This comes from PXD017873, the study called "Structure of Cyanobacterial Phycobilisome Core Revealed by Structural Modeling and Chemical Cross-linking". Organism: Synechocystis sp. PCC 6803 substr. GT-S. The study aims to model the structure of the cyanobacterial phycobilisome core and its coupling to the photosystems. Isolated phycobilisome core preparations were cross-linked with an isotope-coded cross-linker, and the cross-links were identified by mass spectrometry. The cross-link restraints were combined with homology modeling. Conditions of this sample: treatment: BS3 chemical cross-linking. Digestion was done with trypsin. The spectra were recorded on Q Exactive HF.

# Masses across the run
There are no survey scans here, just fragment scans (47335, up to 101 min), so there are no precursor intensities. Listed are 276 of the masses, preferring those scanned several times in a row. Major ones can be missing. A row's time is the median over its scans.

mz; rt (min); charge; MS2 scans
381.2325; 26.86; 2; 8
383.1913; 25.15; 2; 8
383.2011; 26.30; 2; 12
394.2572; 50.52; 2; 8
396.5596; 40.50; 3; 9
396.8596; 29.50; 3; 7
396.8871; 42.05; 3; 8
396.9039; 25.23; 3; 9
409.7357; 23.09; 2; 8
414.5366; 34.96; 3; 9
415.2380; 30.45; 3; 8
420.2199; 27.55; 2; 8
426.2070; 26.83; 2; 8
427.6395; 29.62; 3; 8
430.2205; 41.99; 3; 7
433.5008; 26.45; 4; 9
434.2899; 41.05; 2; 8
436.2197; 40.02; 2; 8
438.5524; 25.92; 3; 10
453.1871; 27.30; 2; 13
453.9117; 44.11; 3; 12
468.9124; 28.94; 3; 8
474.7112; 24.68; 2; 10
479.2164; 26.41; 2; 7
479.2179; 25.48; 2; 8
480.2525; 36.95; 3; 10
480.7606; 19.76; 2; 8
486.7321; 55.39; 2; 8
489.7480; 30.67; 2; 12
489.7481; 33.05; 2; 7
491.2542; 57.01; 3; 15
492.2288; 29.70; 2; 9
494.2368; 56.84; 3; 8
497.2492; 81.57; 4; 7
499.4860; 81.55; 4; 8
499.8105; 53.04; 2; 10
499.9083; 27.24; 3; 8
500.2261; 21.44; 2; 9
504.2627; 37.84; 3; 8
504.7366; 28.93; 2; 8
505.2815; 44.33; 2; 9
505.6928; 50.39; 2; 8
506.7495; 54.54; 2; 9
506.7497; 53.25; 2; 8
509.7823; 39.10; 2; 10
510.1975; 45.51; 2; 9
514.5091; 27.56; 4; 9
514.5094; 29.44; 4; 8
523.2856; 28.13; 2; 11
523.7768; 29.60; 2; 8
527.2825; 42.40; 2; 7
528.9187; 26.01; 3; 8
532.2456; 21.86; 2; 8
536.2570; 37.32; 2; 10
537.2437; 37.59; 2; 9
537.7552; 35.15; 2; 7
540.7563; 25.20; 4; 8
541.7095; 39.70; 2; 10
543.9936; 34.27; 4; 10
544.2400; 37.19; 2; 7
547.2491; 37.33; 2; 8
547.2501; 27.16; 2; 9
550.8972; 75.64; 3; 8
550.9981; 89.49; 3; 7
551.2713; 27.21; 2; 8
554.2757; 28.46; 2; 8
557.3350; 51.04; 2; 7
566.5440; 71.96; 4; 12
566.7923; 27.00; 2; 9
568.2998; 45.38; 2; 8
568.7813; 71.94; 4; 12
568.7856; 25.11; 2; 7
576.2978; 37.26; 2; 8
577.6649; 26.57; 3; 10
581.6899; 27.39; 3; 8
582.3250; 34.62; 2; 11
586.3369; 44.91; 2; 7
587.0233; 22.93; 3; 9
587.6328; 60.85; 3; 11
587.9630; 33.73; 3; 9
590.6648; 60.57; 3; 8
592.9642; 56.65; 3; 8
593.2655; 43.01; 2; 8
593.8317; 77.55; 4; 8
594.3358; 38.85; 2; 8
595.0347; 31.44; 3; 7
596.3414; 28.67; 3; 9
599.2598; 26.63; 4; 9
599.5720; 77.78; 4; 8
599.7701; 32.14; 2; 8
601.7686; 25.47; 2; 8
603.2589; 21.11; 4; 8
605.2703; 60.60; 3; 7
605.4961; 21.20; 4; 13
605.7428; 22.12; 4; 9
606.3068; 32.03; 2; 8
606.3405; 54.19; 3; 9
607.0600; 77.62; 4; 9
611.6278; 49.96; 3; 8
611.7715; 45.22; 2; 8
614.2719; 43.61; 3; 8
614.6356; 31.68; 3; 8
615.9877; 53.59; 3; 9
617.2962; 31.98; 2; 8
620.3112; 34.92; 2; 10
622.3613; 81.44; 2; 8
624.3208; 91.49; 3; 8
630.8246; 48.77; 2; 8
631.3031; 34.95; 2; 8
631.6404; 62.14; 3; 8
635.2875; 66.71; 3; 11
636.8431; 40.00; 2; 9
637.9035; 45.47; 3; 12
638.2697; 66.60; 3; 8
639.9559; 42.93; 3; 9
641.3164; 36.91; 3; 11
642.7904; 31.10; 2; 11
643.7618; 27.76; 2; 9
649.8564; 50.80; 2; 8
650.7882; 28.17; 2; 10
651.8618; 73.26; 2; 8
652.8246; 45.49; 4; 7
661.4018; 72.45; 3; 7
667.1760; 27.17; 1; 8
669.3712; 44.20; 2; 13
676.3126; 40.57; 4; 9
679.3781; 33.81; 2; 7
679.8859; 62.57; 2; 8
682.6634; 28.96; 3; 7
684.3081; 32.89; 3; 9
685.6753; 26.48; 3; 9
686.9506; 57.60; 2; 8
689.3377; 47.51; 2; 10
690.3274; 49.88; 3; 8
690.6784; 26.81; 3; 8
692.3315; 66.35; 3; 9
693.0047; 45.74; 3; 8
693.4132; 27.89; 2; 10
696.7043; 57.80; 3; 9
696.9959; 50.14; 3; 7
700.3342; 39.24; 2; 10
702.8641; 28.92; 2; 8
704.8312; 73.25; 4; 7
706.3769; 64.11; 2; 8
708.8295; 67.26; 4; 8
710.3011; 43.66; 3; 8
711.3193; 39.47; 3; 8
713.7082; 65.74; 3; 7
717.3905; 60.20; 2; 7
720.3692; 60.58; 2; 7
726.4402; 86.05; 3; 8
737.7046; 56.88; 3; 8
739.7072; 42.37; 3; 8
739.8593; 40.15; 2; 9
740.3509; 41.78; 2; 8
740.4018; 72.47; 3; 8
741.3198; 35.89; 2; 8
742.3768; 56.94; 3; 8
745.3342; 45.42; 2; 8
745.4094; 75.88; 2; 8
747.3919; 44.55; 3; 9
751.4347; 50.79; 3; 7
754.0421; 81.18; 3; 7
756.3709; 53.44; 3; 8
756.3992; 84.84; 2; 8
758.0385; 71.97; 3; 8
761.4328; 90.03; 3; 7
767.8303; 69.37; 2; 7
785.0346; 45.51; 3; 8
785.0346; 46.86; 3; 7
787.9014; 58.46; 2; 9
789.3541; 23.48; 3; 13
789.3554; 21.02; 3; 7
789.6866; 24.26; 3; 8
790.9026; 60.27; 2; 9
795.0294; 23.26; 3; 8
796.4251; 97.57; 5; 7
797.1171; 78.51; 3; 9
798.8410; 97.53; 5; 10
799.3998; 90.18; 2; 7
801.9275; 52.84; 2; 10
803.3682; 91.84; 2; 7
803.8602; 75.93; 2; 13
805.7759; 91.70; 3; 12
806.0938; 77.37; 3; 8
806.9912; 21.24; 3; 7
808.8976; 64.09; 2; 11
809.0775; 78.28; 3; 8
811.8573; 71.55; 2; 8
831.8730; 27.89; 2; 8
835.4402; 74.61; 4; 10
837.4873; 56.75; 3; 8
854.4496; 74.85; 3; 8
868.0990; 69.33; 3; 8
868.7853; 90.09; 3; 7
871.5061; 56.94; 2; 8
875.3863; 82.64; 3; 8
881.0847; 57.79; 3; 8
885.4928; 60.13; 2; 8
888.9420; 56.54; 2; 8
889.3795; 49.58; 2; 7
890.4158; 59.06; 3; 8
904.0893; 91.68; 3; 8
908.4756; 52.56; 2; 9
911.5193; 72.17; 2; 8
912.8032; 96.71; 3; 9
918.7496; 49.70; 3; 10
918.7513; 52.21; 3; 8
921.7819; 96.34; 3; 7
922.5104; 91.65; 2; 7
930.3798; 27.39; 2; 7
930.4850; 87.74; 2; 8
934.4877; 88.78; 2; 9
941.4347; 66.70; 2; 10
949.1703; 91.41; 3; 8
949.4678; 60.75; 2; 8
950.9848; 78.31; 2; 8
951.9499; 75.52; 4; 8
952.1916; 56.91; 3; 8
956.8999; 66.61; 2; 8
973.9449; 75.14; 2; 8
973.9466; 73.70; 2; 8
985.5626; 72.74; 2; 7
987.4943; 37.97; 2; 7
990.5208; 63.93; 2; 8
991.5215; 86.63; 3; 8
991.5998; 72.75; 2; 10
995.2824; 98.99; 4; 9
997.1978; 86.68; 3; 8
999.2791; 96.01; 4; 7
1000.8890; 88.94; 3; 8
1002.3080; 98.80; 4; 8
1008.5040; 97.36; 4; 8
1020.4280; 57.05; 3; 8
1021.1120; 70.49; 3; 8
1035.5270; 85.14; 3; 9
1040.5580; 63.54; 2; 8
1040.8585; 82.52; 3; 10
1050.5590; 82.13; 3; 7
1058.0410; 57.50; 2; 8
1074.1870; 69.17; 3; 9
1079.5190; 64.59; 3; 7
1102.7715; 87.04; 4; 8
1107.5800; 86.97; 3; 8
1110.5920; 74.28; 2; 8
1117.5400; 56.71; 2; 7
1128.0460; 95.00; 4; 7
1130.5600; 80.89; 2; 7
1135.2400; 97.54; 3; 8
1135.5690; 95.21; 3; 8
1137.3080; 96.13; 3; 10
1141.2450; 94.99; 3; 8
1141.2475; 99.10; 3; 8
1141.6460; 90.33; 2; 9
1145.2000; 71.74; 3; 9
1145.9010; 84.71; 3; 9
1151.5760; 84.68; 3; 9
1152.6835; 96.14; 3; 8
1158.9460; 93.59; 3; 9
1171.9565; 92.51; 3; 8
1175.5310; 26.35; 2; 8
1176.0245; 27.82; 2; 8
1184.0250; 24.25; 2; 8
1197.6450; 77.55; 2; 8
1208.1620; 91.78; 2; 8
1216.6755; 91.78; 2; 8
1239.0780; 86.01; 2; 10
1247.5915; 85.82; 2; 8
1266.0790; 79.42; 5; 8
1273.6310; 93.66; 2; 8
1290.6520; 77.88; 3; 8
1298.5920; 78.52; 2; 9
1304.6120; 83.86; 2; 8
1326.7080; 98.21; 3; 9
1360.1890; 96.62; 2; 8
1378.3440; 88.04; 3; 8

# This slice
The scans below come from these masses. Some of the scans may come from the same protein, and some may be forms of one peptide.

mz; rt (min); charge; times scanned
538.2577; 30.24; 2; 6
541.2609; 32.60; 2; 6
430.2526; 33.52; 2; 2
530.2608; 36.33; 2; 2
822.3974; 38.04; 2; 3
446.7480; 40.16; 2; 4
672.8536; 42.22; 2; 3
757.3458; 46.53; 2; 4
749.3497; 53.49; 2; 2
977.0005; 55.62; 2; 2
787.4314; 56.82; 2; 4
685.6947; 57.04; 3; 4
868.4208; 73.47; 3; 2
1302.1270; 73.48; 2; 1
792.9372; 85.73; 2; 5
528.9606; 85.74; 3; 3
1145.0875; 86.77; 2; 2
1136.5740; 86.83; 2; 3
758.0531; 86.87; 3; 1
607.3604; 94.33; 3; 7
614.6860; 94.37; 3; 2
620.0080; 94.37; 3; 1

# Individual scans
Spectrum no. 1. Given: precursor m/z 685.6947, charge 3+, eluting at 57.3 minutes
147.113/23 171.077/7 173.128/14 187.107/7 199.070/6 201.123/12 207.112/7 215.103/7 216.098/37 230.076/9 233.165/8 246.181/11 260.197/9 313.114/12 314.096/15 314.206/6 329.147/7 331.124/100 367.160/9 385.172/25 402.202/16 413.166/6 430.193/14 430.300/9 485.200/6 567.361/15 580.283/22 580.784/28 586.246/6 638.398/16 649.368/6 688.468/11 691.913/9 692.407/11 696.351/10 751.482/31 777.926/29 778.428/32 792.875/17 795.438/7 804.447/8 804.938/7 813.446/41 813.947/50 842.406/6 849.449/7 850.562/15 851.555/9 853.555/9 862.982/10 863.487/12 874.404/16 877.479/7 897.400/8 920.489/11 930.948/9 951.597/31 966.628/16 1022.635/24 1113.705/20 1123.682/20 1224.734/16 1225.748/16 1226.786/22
Putative peptide: TNDVAGDGTTTATVLAHAIVK - 99%
Assignments:
m/z 147.113: y1
m/z 173.128: internal TV-CO
m/z 187.107: internal DV-CO
m/z 199.070: b2-NH3
m/z 201.123: internal TV
m/z 215.103: internal DV
m/z 216.098: b2
m/z 230.076: internal ND
m/z 246.181: y2
m/z 313.114: b3-H2O
m/z 314.096: b3-NH3
m/z 314.206: internal TVL
m/z 329.147: internal NDV
m/z 331.124: b3
m/z 413.166: b4-NH3
m/z 430.193: b4
m/z 430.300: y4
m/z 567.361: y5
m/z 638.398: y6
m/z 751.482: y7
m/z 777.926: y16^2
m/z 778.428: y16^2 13C
m/z 804.447: y17-H2O^2
m/z 804.938: y17-NH3^2
m/z 813.446: y17^2
m/z 813.947: y17^2 13C
m/z 862.982: y18^2
m/z 863.487: y18^2 13C
m/z 920.489: y19^2
m/z 951.597: y9
m/z 1022.635: y10
m/z 1123.682: y11
m/z 1224.734: y12
m/z 1225.748: y12 13C

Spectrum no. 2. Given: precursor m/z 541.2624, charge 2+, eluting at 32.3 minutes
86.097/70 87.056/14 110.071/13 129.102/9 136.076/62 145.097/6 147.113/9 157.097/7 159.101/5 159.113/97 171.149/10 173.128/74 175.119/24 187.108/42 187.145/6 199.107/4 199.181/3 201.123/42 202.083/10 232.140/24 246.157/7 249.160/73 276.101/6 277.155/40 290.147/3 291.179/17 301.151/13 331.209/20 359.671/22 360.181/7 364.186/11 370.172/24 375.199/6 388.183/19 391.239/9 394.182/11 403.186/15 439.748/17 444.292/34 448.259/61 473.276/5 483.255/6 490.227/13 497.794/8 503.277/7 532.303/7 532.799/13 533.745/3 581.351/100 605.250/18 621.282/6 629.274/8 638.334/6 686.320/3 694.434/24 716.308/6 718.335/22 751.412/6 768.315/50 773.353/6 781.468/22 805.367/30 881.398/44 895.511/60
Putative peptide: SIIYN(deam)DEAR - 99%
Assignments:
m/z 86.097: L/I immonium
m/z 136.076: Y immonium
m/z 173.128: a2
m/z 175.119: y1
m/z 201.123: b2
m/z 246.157: y2
m/z 375.199: y3
m/z 490.227: y4
m/z 605.250: y5
m/z 768.315: y6
m/z 881.398: y7

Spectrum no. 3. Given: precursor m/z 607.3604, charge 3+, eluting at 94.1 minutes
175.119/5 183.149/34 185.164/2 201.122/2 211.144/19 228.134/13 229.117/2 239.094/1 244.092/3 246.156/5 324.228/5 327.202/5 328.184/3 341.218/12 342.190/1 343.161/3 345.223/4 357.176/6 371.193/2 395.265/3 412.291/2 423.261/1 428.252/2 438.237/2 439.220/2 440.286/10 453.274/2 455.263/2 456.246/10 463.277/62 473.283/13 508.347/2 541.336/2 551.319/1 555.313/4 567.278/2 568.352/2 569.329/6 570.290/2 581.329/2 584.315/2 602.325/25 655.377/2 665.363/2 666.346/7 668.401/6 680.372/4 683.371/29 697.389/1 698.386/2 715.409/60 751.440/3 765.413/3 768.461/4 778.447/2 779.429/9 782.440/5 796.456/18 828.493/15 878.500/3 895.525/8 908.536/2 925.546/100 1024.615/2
Putative peptide: INLVQDLVPILEQVAR - 99%
Assignments:
m/z 175.119: y1
m/z 183.149: internal PI-CO
m/z 201.122: internal DL-CO
m/z 211.144: internal PI
m/z 228.134: b2
m/z 229.117: internal DL
m/z 244.092: internal QD
m/z 246.156: y2
m/z 324.228: internal PIL
m/z 327.202: internal NLV
m/z 328.184: internal DLV
m/z 341.218: b3
m/z 343.161: internal VQD
m/z 345.223: y3
m/z 357.176: internal QDL
m/z 371.193: internal LEQ
m/z 412.291: a4
m/z 423.261: b4-NH3
m/z 440.286: b4
m/z 453.274: internal PILE
m/z 455.263: internal NLVQ
m/z 456.246: internal LVQD
m/z 463.277: y8^2
m/z 473.283: y4
m/z 551.319: b5-NH3
m/z 581.329: internal PILEQ
m/z 584.315: y5-H2O
m/z 602.325: y5
m/z 655.377: a6
m/z 665.363: b6-H2O
m/z 666.346: b6-NH3
m/z 683.371: b6
m/z 698.386: y6-NH3
m/z 715.409: y6
m/z 768.461: a7
m/z 778.447: b7-H2O
m/z 779.429: b7-NH3
m/z 796.456: b7
m/z 828.493: y7
m/z 878.500: b8-NH3
m/z 895.525: b8
m/z 925.546: y8
m/z 1024.615: y9

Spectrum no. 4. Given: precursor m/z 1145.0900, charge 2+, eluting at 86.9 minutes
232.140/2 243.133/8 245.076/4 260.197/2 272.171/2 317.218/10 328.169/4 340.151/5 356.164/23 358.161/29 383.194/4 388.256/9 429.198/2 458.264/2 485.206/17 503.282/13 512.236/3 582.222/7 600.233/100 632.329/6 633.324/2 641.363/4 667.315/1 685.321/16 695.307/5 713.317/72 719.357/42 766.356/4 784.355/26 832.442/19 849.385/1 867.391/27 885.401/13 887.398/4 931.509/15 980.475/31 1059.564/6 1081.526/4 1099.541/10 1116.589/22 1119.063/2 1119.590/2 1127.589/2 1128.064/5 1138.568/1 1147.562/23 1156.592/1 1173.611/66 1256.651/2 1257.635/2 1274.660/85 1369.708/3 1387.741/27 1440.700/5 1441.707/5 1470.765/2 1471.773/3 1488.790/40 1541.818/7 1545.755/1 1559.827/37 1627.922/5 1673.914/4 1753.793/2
Putative peptide: QMLEDIATLTGGQVISEDAGLK - 99%
Assignments:
m/z 243.133: internal LE
m/z 245.076: internal ED
m/z 260.197: y2
m/z 317.218: y3
m/z 340.151: internal LED-H2O
m/z 356.164: b3-NH3
m/z 358.161: internal LED
m/z 388.256: y4
m/z 429.198: internal EDIA
m/z 485.206: b4-NH3
m/z 503.282: y5
m/z 600.233: b5-NH3
m/z 632.329: y6
m/z 713.317: b6-NH3
m/z 719.357: y7
m/z 784.355: b7-NH3
m/z 832.442: y8
m/z 885.401: b8-NH3
m/z 931.509: y9
m/z 1059.564: y10
m/z 1099.541: b10-NH3
m/z 1116.589: y11
m/z 1156.592: y12-NH3
m/z 1173.611: y12
m/z 1256.651: y13-H2O
m/z 1257.635: y13-NH3
m/z 1274.660: y13
m/z 1387.741: y14
m/z 1440.700: b14-NH3
m/z 1441.707: b14-NH3 13C
m/z 1471.773: y15-NH3
m/z 1488.790: y15
m/z 1541.818: y16-H2O
m/z 1559.827: y16

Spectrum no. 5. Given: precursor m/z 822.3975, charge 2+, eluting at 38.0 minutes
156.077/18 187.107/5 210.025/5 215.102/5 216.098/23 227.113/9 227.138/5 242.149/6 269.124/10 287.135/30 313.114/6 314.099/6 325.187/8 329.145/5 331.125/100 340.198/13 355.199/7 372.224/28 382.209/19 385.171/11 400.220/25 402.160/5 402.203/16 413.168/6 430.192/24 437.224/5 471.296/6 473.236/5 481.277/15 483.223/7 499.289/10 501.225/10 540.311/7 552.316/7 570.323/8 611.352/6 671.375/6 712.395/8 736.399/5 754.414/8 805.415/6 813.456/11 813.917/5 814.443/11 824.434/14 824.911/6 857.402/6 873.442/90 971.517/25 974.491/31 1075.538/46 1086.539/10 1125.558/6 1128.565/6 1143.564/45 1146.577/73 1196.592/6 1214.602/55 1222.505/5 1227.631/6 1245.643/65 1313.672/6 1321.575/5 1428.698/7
Relative to scan 1, this peptide measures about 411.28 Da lighter. Recurring here: that scan's b2, b3 and b4. Shifted by that mass: scan 1's y5 to 156.077 (y1 here), y6 to 227.113 (y2 here), y7 to 340.198 (y3 here), y9 to 540.311 (y5 here), y10 to 611.352 (y6 here).
Putative peptide: TNDVAGDGTTTATVLAH - 99%
Assignments:
m/z 156.077: y1
m/z 216.098: b2
m/z 227.113: y2
m/z 313.114: b3-H2O
m/z 314.099: b3-NH3
m/z 329.145: internal NDV
m/z 331.125: b3
m/z 340.198: y3
m/z 413.168: b4-NH3
m/z 430.192: b4
m/z 473.236: a5
m/z 483.223: b5-H2O
m/z 501.225: b5
m/z 540.311: y5
m/z 611.352: y6
m/z 712.395: y7
m/z 971.517: y10
m/z 1086.539: y11
m/z 1125.558: y12-H2O
m/z 1143.564: y12
m/z 1196.592: y13-H2O
m/z 1214.602: y13
m/z 1313.672: y14
m/z 1428.698: y15

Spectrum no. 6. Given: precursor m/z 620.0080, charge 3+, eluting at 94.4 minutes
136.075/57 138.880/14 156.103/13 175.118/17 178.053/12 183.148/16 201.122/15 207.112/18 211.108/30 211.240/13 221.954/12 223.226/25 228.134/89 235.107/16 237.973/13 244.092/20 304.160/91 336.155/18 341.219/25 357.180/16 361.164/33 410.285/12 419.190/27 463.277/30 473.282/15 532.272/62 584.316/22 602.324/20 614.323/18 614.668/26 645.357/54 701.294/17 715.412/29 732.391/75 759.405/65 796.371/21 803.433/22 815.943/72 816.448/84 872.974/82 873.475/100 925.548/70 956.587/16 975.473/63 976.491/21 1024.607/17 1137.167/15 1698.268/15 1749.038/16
Relative to scan 3, this peptide measures about 37.94 Da heavier. Recurring here: scan 3's b3, y1, y4, y5, y6, y8, y8^2 and y9.
Putative peptide: INLVQDLVPILEQVAR plus a calcium ion in place of two protons (+37.947 Da), site not determined - 90%
Assignments:
m/z 175.118: y1
m/z 211.108: b2-NH3
m/z 228.134: b2
m/z 341.219: b3
m/z 357.180: internal EQV
m/z 463.277: y8^2
m/z 473.282: y4
m/z 584.316: y5-H2O
m/z 602.324: y5
m/z 614.323: p-NH3^3
m/z 715.412: y6
m/z 759.405: y13^2
m/z 815.943: y14^2
m/z 816.448: y14^2 13C
m/z 872.974: y15^2
m/z 873.475: y15^2 13C
m/z 925.548: y8
m/z 1024.607: y9

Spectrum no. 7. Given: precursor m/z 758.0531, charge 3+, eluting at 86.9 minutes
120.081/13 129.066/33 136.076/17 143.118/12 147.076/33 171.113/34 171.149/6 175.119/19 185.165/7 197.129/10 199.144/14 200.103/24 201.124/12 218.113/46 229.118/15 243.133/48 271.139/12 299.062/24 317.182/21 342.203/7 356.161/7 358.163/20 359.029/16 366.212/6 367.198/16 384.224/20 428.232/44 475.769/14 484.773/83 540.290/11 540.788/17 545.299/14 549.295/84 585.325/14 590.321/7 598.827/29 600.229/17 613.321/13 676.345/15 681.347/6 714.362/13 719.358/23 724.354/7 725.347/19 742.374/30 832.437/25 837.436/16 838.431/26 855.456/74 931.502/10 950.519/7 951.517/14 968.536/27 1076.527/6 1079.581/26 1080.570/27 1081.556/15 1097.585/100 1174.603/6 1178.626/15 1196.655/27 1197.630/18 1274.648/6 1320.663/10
Relative to scan 4, the neutral mass is about 17.03 Da lighter. The peaks in common include scan 4's y7, y8, y9 and y13.
Putative peptide: (pyro)-QMLEDIATLTGGQVISEDAGLK - 90%
Assignments:
m/z 356.161: b3
m/z 600.229: b5
m/z 719.358: y7
m/z 832.437: y8
m/z 931.502: y9
m/z 1274.648: y13

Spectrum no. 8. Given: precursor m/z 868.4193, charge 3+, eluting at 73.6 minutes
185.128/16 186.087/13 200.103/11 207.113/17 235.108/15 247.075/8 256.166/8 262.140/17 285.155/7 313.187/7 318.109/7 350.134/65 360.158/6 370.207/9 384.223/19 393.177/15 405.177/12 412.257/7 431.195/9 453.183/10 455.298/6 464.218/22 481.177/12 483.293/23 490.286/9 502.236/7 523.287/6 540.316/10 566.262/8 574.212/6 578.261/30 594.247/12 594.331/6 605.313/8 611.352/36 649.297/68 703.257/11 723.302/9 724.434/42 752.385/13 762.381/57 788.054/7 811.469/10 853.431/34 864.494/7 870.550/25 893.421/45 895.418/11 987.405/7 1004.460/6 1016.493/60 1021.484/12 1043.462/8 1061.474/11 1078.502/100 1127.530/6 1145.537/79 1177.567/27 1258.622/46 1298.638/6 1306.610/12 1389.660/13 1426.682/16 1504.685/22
Putative peptide: AIAQVGAISAGNDEEVGQMIANAMDK - 99%
Assignments:
m/z 185.128: b2
m/z 186.087: internal GQ
m/z 200.103: internal AQ
m/z 247.075: internal MD
m/z 256.166: b3
m/z 262.140: y2
m/z 285.155: internal QVG
m/z 313.187: internal IAQ
m/z 318.109: internal AMD
m/z 370.207: internal IANA
m/z 384.223: b4
m/z 393.177: y3
m/z 412.257: internal IAQV
m/z 455.298: a5
m/z 464.218: y4
m/z 483.293: b5
m/z 502.236: y9-H2O^2
m/z 523.287: b6-NH3
m/z 540.316: b6
m/z 578.261: y5
m/z 594.331: b7-NH3
m/z 611.352: b7
m/z 649.297: y6
m/z 724.434: b8
m/z 762.381: y7
m/z 811.469: b9
m/z 864.494: b10-H2O
m/z 893.421: y8
m/z 1004.460: y9-NH3
m/z 1021.484: y9
m/z 1061.474: y10-NH3
m/z 1078.502: y10
m/z 1177.567: y11
m/z 1306.610: y12
m/z 1426.682: b15

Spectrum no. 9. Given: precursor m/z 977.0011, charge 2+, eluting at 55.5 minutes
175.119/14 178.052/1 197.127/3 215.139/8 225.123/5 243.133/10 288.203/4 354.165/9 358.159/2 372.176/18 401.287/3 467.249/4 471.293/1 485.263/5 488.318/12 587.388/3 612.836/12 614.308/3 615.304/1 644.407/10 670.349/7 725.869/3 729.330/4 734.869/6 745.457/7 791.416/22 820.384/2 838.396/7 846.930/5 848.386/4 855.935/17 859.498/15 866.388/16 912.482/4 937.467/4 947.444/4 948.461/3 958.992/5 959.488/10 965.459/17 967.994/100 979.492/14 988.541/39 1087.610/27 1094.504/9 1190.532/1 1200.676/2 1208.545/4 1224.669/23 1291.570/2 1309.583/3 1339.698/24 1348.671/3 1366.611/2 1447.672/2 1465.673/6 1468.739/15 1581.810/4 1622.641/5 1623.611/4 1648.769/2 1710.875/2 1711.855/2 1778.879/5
Putative peptide: EIELEDHVENTGVSLIR - 99%
Assignments:
m/z 175.119: y1
m/z 215.139: a2
m/z 225.123: b2-H2O
m/z 243.133: b2
m/z 288.203: y2
m/z 354.165: b3-H2O
m/z 358.159: internal LED
m/z 372.176: b3
m/z 401.287: y3
m/z 467.249: b4-H2O
m/z 471.293: y4-NH3
m/z 485.263: b4
m/z 488.318: y4
m/z 587.388: y5
m/z 612.836: y11^2
m/z 614.308: b5
m/z 644.407: y6
m/z 670.349: y12^2
m/z 725.869: y13-H2O^2
m/z 729.330: b6
m/z 734.869: y13^2
m/z 745.457: y7
m/z 791.416: y14^2
m/z 838.396: a7
m/z 846.930: y15-H2O^2
m/z 855.935: y15^2
m/z 859.498: y8
m/z 866.388: b7
m/z 912.482: y16^2
m/z 937.467: a8
m/z 947.444: b8-H2O
m/z 965.459: b8
m/z 967.994: p-H2O^2
m/z 988.541: y9
m/z 1087.610: y10
m/z 1094.504: b9
m/z 1190.532: b10-H2O
m/z 1208.545: b10
m/z 1224.669: y11
m/z 1291.570: b11-H2O
m/z 1309.583: b11
m/z 1339.698: y12
m/z 1366.611: b12
m/z 1447.672: b13-H2O
m/z 1465.673: b13
m/z 1468.739: y13
m/z 1581.810: y14
m/z 1648.769: b15-NH3
m/z 1710.875: y15
m/z 1778.879: b16

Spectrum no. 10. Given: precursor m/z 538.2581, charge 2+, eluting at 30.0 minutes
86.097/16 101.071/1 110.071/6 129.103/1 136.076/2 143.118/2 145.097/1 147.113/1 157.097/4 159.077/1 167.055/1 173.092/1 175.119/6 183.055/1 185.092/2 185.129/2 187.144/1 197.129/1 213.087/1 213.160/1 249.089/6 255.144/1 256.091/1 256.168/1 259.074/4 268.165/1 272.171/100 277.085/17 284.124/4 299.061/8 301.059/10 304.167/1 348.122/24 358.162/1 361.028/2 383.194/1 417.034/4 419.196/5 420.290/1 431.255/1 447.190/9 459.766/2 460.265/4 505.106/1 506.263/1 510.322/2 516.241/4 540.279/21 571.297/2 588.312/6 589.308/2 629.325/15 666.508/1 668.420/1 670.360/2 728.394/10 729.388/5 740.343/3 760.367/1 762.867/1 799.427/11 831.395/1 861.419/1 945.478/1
Putative peptide: M(ox)EAVLEDPR - 99%
Assignments:
m/z 86.097: L/I immonium
m/z 175.119: y1
m/z 213.087: b2-CH4SO
m/z 213.160: internal VL
m/z 249.089: a2
m/z 255.144: y2-NH3
m/z 259.074: b2-H2O
m/z 272.171: y2
m/z 277.085: b2
m/z 284.124: b3-CH4SO
m/z 348.122: b3
m/z 358.162: internal LED
m/z 383.194: b4-CH4SO
m/z 419.196: a4
m/z 447.190: b4
m/z 516.241: y4
m/z 629.325: y5
m/z 728.394: y6
m/z 740.343: b7-CH4SO
m/z 799.427: y7

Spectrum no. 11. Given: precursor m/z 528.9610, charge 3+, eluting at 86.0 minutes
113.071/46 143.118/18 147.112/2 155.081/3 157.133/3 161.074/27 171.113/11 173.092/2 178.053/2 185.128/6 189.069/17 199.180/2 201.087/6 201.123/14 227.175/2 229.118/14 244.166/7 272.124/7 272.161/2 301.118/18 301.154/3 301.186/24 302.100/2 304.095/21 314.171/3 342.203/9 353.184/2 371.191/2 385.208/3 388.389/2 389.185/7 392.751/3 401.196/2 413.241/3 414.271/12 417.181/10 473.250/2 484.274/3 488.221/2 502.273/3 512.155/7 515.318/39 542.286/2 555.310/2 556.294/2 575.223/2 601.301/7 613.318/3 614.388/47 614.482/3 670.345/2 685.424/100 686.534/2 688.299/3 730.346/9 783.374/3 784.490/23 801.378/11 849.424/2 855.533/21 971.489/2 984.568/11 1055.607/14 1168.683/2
Putative peptide: GMDILAEAVAVTLGPK - 99%
Assignments:
m/z 143.118: internal AV-CO
m/z 147.112: y1
m/z 155.081: internal GP
m/z 157.133: internal LA-CO
m/z 161.074: a2
m/z 171.113: internal AV
m/z 173.092: internal AE-CO
m/z 185.128: internal LA
m/z 189.069: b2
m/z 199.180: internal IL-CO
m/z 201.087: internal AE
m/z 201.123: internal VT
m/z 227.175: internal IL
m/z 229.118: internal DI
m/z 244.166: y2
m/z 272.124: internal AEA
m/z 272.161: internal AVT
m/z 301.186: y3
m/z 304.095: b3
m/z 314.171: internal LAE
m/z 342.203: internal DIL
m/z 371.191: internal AEAV
m/z 385.208: internal LAEA
m/z 389.185: a4
m/z 392.751: y8^2
m/z 413.241: internal DILA
m/z 414.271: y4
m/z 417.181: b4
m/z 484.274: y10-NH3^2
m/z 515.318: y5
m/z 601.301: b6
m/z 614.388: y6
m/z 685.424: y7
m/z 730.346: b7
m/z 783.374: b8-H2O
m/z 784.490: y8
m/z 801.378: b8
m/z 855.533: y9
m/z 971.489: b10
m/z 984.568: y10
m/z 1055.607: y11
m/z 1168.683: y12

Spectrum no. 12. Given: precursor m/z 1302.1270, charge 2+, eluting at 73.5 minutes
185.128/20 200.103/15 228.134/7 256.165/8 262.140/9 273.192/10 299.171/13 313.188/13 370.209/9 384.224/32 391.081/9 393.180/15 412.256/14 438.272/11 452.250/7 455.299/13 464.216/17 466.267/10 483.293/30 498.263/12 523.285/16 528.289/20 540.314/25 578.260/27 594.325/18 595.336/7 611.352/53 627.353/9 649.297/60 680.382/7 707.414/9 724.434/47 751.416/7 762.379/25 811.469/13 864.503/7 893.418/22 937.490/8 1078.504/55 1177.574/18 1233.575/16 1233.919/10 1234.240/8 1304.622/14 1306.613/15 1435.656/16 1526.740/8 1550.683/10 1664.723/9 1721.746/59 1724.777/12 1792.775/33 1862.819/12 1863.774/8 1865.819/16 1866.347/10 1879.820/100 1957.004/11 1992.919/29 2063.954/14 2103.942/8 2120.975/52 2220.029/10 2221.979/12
Same neutral mass as scan 8, at another charge and at about the same time. The peaks in common include scan 8's y4, y5, y6, y7, y8, y10, y11 and y12.
Putative peptide: AIAQVGAISAGNDEEVGQMIANAMDK - 99%
Assignments:
m/z 185.128: b2
m/z 200.103: internal AQ
m/z 228.134: internal QV
m/z 256.165: b3
m/z 262.140: y2
m/z 299.171: internal AQV
m/z 313.188: internal IAQ
m/z 370.209: internal IANA
m/z 384.224: b4
m/z 393.180: y3
m/z 412.256: internal IAQV
m/z 455.299: a5
m/z 464.216: y4
m/z 466.267: b5-NH3
m/z 483.293: b5
m/z 523.285: b6-NH3
m/z 540.314: b6
m/z 578.260: y5
m/z 594.325: b7-NH3
m/z 611.352: b7
m/z 649.297: y6
m/z 707.414: b8-NH3
m/z 724.434: b8
m/z 762.379: y7
m/z 811.469: b9
m/z 864.503: b10-H2O
m/z 893.418: y8
m/z 1078.504: y10
m/z 1177.574: y11
m/z 1306.613: y12
m/z 1435.656: y13
m/z 1550.683: y14
m/z 1664.723: y15
m/z 1721.746: y16
m/z 1792.775: y17
m/z 1879.820: y18
m/z 1992.919: y19
m/z 2063.954: y20
m/z 2103.942: y21-NH3
m/z 2120.975: y21
m/z 2220.029: y22

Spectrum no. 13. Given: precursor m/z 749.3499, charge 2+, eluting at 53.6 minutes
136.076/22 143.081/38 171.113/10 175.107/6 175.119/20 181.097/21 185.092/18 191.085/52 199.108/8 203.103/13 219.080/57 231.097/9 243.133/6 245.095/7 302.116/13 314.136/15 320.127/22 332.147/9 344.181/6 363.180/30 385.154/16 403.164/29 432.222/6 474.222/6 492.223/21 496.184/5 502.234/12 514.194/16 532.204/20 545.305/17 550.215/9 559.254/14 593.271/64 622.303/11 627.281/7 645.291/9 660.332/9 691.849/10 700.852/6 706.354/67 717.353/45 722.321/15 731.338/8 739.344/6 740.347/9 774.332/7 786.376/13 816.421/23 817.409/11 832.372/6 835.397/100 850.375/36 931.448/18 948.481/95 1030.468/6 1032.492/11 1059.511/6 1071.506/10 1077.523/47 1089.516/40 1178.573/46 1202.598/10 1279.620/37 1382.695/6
Putative peptide: SMTTELEITEGMR - 99%
Assignments:
m/z 175.107: internal TT-CO
m/z 175.119: y1
m/z 185.092: internal TT-H2O
m/z 191.085: a2
m/z 203.103: internal TT
m/z 219.080: b2
m/z 231.097: internal TE
m/z 243.133: internal EL
m/z 302.116: b3-H2O
m/z 314.136: internal TTE-H2O
m/z 320.127: b3
m/z 332.147: internal TTE
m/z 344.181: internal TEL
m/z 363.180: y3
m/z 403.164: b4-H2O
m/z 492.223: y4
m/z 532.204: b5-H2O
m/z 550.215: b5
m/z 593.271: y5
m/z 645.291: b6-H2O
m/z 706.354: y6
m/z 740.347: p-H2O^2
m/z 774.332: b7-H2O
m/z 835.397: y7
m/z 931.448: y8-NH3
m/z 948.481: y8
m/z 1059.511: y9-H2O
m/z 1077.523: y9
m/z 1178.573: y10
m/z 1279.620: y11

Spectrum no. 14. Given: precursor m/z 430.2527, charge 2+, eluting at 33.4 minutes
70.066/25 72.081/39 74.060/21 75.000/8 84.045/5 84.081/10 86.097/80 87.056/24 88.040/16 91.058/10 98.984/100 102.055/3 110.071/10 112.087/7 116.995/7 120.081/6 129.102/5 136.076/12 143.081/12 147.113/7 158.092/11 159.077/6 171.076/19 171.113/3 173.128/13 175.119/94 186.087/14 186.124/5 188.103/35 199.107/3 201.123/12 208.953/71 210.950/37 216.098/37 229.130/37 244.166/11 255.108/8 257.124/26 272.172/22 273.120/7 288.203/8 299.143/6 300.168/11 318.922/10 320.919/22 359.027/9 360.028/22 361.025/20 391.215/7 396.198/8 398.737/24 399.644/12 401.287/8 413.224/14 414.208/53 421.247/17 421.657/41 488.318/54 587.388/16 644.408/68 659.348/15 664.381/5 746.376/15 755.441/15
Compared with scan 9, this peptide measures about 1093.50 Da lighter. Recurring here: that scan's y1, y2, y3, y4, y5 and y6. Moved by the same mass: scan 9's b12 to 273.120 (b3 here).
Putative peptide: NTGVSLIR - 99%
Assignments:
m/z 72.081: V immonium
m/z 74.060: T immonium
m/z 86.097: L/I immonium
m/z 87.056: a1
m/z 112.087: R-NH3 immonium
m/z 158.092: y1-NH3
m/z 175.119: y1
m/z 188.103: a2
m/z 216.098: b2
m/z 255.108: b3-H2O
m/z 273.120: b3
m/z 288.203: y2
m/z 401.287: y3
m/z 421.247: p-H2O^2
m/z 488.318: y4
m/z 587.388: y5
m/z 644.408: y6

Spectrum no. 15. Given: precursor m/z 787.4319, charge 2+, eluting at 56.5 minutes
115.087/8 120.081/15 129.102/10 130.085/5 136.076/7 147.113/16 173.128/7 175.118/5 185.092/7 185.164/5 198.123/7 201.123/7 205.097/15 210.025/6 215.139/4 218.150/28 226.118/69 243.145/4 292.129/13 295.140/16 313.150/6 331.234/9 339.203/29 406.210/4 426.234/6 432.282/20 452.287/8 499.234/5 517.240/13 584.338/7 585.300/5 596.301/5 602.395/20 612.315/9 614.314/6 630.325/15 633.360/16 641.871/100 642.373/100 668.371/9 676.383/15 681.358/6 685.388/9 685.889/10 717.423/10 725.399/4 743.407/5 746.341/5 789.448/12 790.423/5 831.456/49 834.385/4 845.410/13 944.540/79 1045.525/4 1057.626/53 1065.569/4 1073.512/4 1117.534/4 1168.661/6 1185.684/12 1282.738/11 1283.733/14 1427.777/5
Putative peptide: FGSPQIINDGITIAK - 99%
Assignments:
m/z 120.081: F immonium
m/z 129.102: y1-H2O
m/z 130.085: y1-NH3
m/z 147.113: y1
m/z 185.092: internal SP
m/z 198.123: internal PQ-CO
m/z 201.123: y2-NH3
m/z 205.097: b2
m/z 215.139: internal IT
m/z 218.150: y2
m/z 226.118: internal PQ
m/z 292.129: b3
m/z 295.140: internal SPQ-H2O
m/z 313.150: internal SPQ
m/z 331.234: y3
m/z 339.203: internal PQI
m/z 426.234: internal SPQI
m/z 432.282: y4
m/z 452.287: internal PQII
m/z 499.234: b5-H2O
m/z 517.240: b5
m/z 584.338: y11-H2O^2
m/z 612.315: b6-H2O
m/z 630.325: b6
m/z 633.360: y12-NH3^2
m/z 641.871: y12^2
m/z 642.373: y12^2 13C
m/z 676.383: y13-H2O^2
m/z 681.358: internal PQIIND
m/z 685.388: y13^2
m/z 685.889: y13^2 13C
m/z 725.399: b7-H2O
m/z 743.407: b7
m/z 831.456: y8
m/z 944.540: y9
m/z 1057.626: y10
m/z 1168.661: y11-NH3
m/z 1185.684: y11
m/z 1282.738: y12
m/z 1283.733: y12 13C

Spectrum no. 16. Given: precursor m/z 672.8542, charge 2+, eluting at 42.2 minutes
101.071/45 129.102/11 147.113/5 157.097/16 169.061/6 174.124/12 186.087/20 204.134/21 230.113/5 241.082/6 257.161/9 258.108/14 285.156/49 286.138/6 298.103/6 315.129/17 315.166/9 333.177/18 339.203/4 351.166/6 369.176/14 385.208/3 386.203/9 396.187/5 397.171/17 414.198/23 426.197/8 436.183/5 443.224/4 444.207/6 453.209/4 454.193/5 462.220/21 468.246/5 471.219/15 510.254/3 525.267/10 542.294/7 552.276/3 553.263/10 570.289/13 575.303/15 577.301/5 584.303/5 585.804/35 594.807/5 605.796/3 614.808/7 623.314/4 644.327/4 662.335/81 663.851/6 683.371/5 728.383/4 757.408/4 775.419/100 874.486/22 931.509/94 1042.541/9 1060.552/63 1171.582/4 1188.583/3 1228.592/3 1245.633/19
Putative peptide: VGQEGVISLEEGK - 99%
Assignments:
m/z 101.071: Q immonium
m/z 129.102: a2
m/z 147.113: y1
m/z 157.097: b2
m/z 186.087: internal GQ
m/z 204.134: y2
m/z 230.113: internal QE-CO
m/z 257.161: a3
m/z 258.108: internal QE
m/z 285.156: b3
m/z 286.138: internal EGV
m/z 315.129: internal GQE
m/z 315.166: y3-H2O
m/z 333.177: y3
m/z 386.203: a4
m/z 396.187: b4-H2O
m/z 397.171: b4-NH3
m/z 414.198: b4
m/z 443.224: a5
m/z 444.207: y4-H2O
m/z 453.209: b5-H2O
m/z 454.193: b5-NH3
m/z 462.220: y4
m/z 471.219: b5
m/z 542.294: a6
m/z 552.276: b6-H2O
m/z 553.263: b6-NH3
m/z 570.289: b6
m/z 575.303: y5
m/z 585.804: y11-H2O^2
m/z 594.807: y11^2
m/z 614.808: y12-NH3^2
m/z 623.314: y12^2
m/z 644.327: y6-H2O
m/z 662.335: y6
m/z 663.851: p-H2O^2
m/z 683.371: b7
m/z 757.408: y7-H2O
m/z 775.419: y7
m/z 874.486: y8
m/z 931.509: y9
m/z 1042.541: y10-H2O
m/z 1060.552: y10
m/z 1171.582: y11-NH3
m/z 1245.633: y12

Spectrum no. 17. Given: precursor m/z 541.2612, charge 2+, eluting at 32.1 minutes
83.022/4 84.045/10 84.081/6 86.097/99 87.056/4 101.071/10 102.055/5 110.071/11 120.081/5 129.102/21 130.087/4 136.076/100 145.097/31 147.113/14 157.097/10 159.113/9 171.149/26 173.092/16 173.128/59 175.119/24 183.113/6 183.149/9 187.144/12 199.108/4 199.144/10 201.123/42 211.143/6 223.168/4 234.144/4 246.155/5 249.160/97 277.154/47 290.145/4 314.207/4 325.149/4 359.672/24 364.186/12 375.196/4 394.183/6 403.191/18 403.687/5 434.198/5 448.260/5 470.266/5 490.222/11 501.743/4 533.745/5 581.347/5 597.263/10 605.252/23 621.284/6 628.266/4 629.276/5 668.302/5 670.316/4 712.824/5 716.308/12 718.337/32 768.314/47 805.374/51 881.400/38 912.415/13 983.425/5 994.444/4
The same precursor as scan 2 and at about the same time. Shared peaks include scan 2's b2, y1, y2, y3, y4, y5, y6 and y7.
Putative peptide: SIIYN(deam)DEAR - 99%
Assignments:
m/z 84.045: E-H2O immonium
m/z 86.097: L/I immonium
m/z 102.055: E immonium
m/z 136.076: Y immonium
m/z 173.128: a2
m/z 175.119: y1
m/z 183.113: b2-H2O
m/z 201.123: b2
m/z 246.155: y2
m/z 249.160: internal IY-CO
m/z 277.154: internal IY
m/z 314.207: b3
m/z 375.196: y3
m/z 490.222: y4
m/z 605.252: y5
m/z 768.314: y6
m/z 881.400: y7

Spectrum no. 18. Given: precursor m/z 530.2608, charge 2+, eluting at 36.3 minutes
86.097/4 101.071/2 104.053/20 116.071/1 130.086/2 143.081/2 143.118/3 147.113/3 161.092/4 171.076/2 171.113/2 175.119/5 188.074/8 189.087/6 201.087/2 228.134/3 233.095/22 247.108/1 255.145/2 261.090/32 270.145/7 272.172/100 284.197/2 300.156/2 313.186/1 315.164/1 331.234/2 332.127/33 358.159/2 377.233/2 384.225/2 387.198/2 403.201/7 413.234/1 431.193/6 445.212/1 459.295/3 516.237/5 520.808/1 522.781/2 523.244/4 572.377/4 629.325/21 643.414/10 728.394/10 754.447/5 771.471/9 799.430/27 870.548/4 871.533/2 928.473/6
Relative to scan 10, the neutral mass is about 15.99 Da lighter. Shared peaks include scan 10's y1, y2, y4, y5, y6 and y7. Moved by the same mass: that scan's b2 to 261.090, b3 to 332.127, b4 to 431.193.
Putative peptide: MEAVLEDPR - 99%
Assignments:
m/z 86.097: L/I immonium
m/z 104.053: M immonium
m/z 143.118: internal AV-CO
m/z 171.113: internal AV
m/z 175.119: y1
m/z 201.087: internal EA
m/z 233.095: a2
m/z 255.145: y2-NH3
m/z 261.090: b2
m/z 272.172: y2
m/z 284.197: internal AVL
m/z 300.156: internal EAV
m/z 315.164: y5^2
m/z 332.127: b3
m/z 358.159: internal LED
m/z 387.198: y3
m/z 403.201: a4
m/z 431.193: b4
m/z 516.237: y4
m/z 629.325: y5
m/z 728.394: y6
m/z 799.430: y7
m/z 928.473: y8

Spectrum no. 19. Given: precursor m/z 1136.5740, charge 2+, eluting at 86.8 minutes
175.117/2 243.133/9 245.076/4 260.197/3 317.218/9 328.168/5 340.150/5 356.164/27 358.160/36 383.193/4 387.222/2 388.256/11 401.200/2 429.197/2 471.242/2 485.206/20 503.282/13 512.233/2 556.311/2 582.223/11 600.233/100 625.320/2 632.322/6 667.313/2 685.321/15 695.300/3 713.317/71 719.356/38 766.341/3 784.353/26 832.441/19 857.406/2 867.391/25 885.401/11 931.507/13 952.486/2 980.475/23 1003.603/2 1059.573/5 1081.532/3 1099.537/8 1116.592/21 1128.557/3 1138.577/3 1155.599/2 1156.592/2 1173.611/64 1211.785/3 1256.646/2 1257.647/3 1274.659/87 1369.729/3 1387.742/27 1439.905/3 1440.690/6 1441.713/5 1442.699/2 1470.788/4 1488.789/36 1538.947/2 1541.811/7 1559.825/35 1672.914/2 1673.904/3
The same neutral mass as scan 7, at another charge and at about the same time. Recurring here: that scan's b3, b5, y7, y8, y9 and y13.
Putative peptide: (pyro)-QMLEDIATLTGGQVISEDAGLK - 99%
Assignments:
m/z 243.133: internal LE
m/z 245.076: internal ED
m/z 260.197: y2
m/z 317.218: y3
m/z 328.168: a3
m/z 340.150: internal LED-H2O
m/z 356.164: b3
m/z 358.160: internal LED
m/z 387.222: internal ATLT
m/z 388.256: y4
m/z 401.200: internal DIAT
m/z 429.197: internal EDIA
m/z 471.242: internal LEDI
m/z 485.206: b4
m/z 503.282: y5
m/z 582.223: b5-H2O
m/z 600.233: b5
m/z 632.322: y6
m/z 685.321: a6
m/z 695.300: b6-H2O
m/z 713.317: b6
m/z 719.356: y7
m/z 766.341: b7-H2O
m/z 784.353: b7
m/z 832.441: y8
m/z 857.406: a8
m/z 867.391: b8-H2O
m/z 885.401: b8
m/z 931.507: y9
m/z 980.475: b9-H2O
m/z 1059.573: y10
m/z 1081.532: b10-H2O
m/z 1099.537: b10
m/z 1116.592: y11
m/z 1155.599: y12-H2O
m/z 1156.592: y12-NH3
m/z 1173.611: y12
m/z 1256.646: y13-H2O
m/z 1257.647: y13-H2O 13C
m/z 1274.659: y13
m/z 1369.729: y14-H2O
m/z 1387.742: y14
m/z 1440.690: b14
m/z 1470.788: y15-H2O
m/z 1488.789: y15
m/z 1541.811: y16-H2O
m/z 1559.825: y16
m/z 1672.914: y17
m/z 1673.904: y17 13C

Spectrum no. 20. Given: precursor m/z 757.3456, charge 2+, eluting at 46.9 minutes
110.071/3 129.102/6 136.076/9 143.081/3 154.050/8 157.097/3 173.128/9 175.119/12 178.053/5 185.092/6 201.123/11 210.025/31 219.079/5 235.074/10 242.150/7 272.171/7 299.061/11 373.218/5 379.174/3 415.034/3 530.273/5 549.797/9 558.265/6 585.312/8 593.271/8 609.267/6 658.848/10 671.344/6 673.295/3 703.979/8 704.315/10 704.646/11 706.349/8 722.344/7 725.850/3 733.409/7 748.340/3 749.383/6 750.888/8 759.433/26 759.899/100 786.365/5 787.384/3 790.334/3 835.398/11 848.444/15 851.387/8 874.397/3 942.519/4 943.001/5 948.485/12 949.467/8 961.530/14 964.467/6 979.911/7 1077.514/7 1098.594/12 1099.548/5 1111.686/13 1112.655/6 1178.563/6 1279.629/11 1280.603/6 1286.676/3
Compared with scan 13, the neutral mass is about 15.99 Da heavier. Shared peaks include that scan's y1, y5, y6, y7, y8, y9, y10 and y11. Shifted by that mass: that scan's b2 to 235.074.
Putative peptide: SM(ox)TTELEITEGMR - 99%
Assignments:
m/z 175.119: y1
m/z 235.074: b2
m/z 593.271: y5
m/z 706.349: y6
m/z 748.340: p-H2O^2
m/z 790.334: b7-H2O
m/z 835.398: y7
m/z 948.485: y8
m/z 1077.514: y9
m/z 1178.563: y10
m/z 1279.629: y11

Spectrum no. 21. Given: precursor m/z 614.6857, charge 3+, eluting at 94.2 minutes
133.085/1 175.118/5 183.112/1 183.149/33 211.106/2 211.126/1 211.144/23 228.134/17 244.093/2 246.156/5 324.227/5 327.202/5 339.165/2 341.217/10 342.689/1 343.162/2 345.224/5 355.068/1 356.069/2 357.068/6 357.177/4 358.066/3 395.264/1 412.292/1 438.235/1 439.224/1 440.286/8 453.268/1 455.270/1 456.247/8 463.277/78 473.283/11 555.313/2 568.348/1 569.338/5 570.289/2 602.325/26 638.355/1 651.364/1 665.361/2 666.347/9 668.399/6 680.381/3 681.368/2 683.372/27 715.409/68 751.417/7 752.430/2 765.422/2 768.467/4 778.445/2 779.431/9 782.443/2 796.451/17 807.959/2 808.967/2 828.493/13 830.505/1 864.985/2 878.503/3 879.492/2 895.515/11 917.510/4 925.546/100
Putative peptide: no peptide assigned

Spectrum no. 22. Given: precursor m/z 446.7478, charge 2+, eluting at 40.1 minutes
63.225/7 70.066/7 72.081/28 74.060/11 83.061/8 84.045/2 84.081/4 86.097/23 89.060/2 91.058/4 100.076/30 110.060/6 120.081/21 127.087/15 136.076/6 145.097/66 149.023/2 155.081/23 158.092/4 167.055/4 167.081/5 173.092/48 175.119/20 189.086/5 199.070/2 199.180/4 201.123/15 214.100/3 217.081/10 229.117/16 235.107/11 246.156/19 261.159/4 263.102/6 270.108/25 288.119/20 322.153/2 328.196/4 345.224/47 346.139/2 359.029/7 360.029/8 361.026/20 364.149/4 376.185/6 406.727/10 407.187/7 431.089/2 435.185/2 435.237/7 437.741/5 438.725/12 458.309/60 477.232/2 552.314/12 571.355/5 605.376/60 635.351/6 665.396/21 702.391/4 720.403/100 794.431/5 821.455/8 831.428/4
Putative peptide: ATDFLVAR - 99%
Assignments:
m/z 72.081: V immonium
m/z 74.060: T immonium
m/z 86.097: L/I immonium
m/z 120.081: F immonium
m/z 145.097: a2
m/z 155.081: b2-H2O
m/z 158.092: y1-NH3
m/z 173.092: b2
m/z 175.119: y1
m/z 189.086: internal TD-CO
m/z 199.070: internal TD-H2O
m/z 217.081: internal TD
m/z 235.107: internal DF-CO
m/z 246.156: y2
m/z 261.159: internal FL
m/z 263.102: internal DF
m/z 270.108: b3-H2O
m/z 288.119: b3
m/z 328.196: y3-NH3
m/z 345.224: y3
m/z 346.139: internal TDF-H2O
m/z 364.149: internal TDF
m/z 376.185: internal DFL
m/z 435.185: b4
m/z 437.741: p-H2O^2
m/z 458.309: y4
m/z 477.232: internal TDFL
m/z 605.376: y5
m/z 702.391: y6-H2O
m/z 720.403: y6
m/z 821.455: y7

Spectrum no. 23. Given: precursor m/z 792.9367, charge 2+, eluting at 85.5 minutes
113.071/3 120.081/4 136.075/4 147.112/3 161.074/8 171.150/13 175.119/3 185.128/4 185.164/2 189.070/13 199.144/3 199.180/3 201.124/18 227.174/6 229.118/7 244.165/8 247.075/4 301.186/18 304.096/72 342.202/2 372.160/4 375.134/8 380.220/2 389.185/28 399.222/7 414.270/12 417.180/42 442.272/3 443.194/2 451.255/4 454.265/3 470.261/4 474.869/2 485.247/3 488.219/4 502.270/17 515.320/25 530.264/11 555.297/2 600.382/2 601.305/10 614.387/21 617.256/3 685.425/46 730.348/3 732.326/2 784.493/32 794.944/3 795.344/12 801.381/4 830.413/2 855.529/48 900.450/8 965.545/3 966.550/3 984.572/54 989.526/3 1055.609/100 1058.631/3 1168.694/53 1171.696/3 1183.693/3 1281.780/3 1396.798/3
The same neutral mass as scan 11, at another charge and at about the same time. Shared peaks include scan 11's y5, y6, y7, y8, y9, y10, y11 and y12.
Putative peptide: GMDILAEAVAVTLGPK - 99%
Assignments:
m/z 147.112: y1
m/z 161.074: a2
m/z 185.128: internal LA
m/z 189.070: b2
m/z 199.180: internal IL-CO
m/z 201.124: internal VT
m/z 227.174: internal IL
m/z 229.118: internal DI
m/z 244.165: y2
m/z 247.075: internal MD
m/z 301.186: y3
m/z 304.096: b3
m/z 342.202: internal DIL
m/z 389.185: a4
m/z 414.270: y4
m/z 417.180: b4
m/z 502.270: a5
m/z 515.320: y5
m/z 530.264: b5
m/z 601.305: b6
m/z 614.387: y6
m/z 685.425: y7
m/z 730.348: b7
m/z 784.493: y8
m/z 801.381: b8
m/z 855.529: y9
m/z 900.450: b9
m/z 984.572: y10
m/z 1055.609: y11
m/z 1168.694: y12
m/z 1281.780: y13
m/z 1396.798: y14

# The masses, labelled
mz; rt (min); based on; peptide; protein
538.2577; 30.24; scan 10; M(ox)EAVLEDPR; groEL1
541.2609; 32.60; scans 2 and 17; SIIYN(deam)DEAR; groEL1
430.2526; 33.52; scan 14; NTGVSLIR; groEL1
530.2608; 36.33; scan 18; MEAVLEDPR; groEL1
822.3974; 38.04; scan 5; TNDVAGDGTTTATVLAH; groEL1
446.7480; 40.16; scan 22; ATDFLVAR; groEL1
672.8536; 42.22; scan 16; VGQEGVISLEEGK; groEL1
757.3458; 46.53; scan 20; SM(ox)TTELEITEGMR; groEL1
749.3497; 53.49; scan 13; SMTTELEITEGMR; groEL1
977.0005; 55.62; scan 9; EIELEDHVENTGVSLIR; groEL1
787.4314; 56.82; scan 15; FGSPQIINDGITIAK; groEL1
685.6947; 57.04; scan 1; TNDVAGDGTTTATVLAHAIVK; groEL1
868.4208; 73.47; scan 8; AIAQVGAISAGNDEEVGQMIANAMDK; groEL1
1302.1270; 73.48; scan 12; AIAQVGAISAGNDEEVGQMIANAMDK; groEL1
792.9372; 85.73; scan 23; GMDILAEAVAVTLGPK; groEL1
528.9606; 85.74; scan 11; GMDILAEAVAVTLGPK; groEL1
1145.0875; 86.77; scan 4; QMLEDIATLTGGQVISEDAGLK; groEL1
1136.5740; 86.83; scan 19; (pyro)-QMLEDIATLTGGQVISEDAGLK; groEL1
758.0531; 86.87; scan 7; (pyro)-QMLEDIATLTGGQVISEDAGLK; groEL1
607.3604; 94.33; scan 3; INLVQDLVPILEQVAR; groEL1
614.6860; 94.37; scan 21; unknown; -
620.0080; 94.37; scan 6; INLVQDLVPILEQVAR and a calcium ion in place of two protons (+37.947 Da), position not fixed by the fragments; groEL1

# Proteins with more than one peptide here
- Scans 1, 2, 3, 4, 5, 6, 7, 8, 9, 10, 11, 12, 13, 14, 15, 16, 17, 18, 19, 20, 22 and 23: 14 peptides of Chaperonin GroEL 1 (groEL1, Q05972). These scans cover residues 4-12, 18-33, 43-74, 80-100, 122-129, 142-193, 210-218, 226-241 and 286-307 of its 541 residues.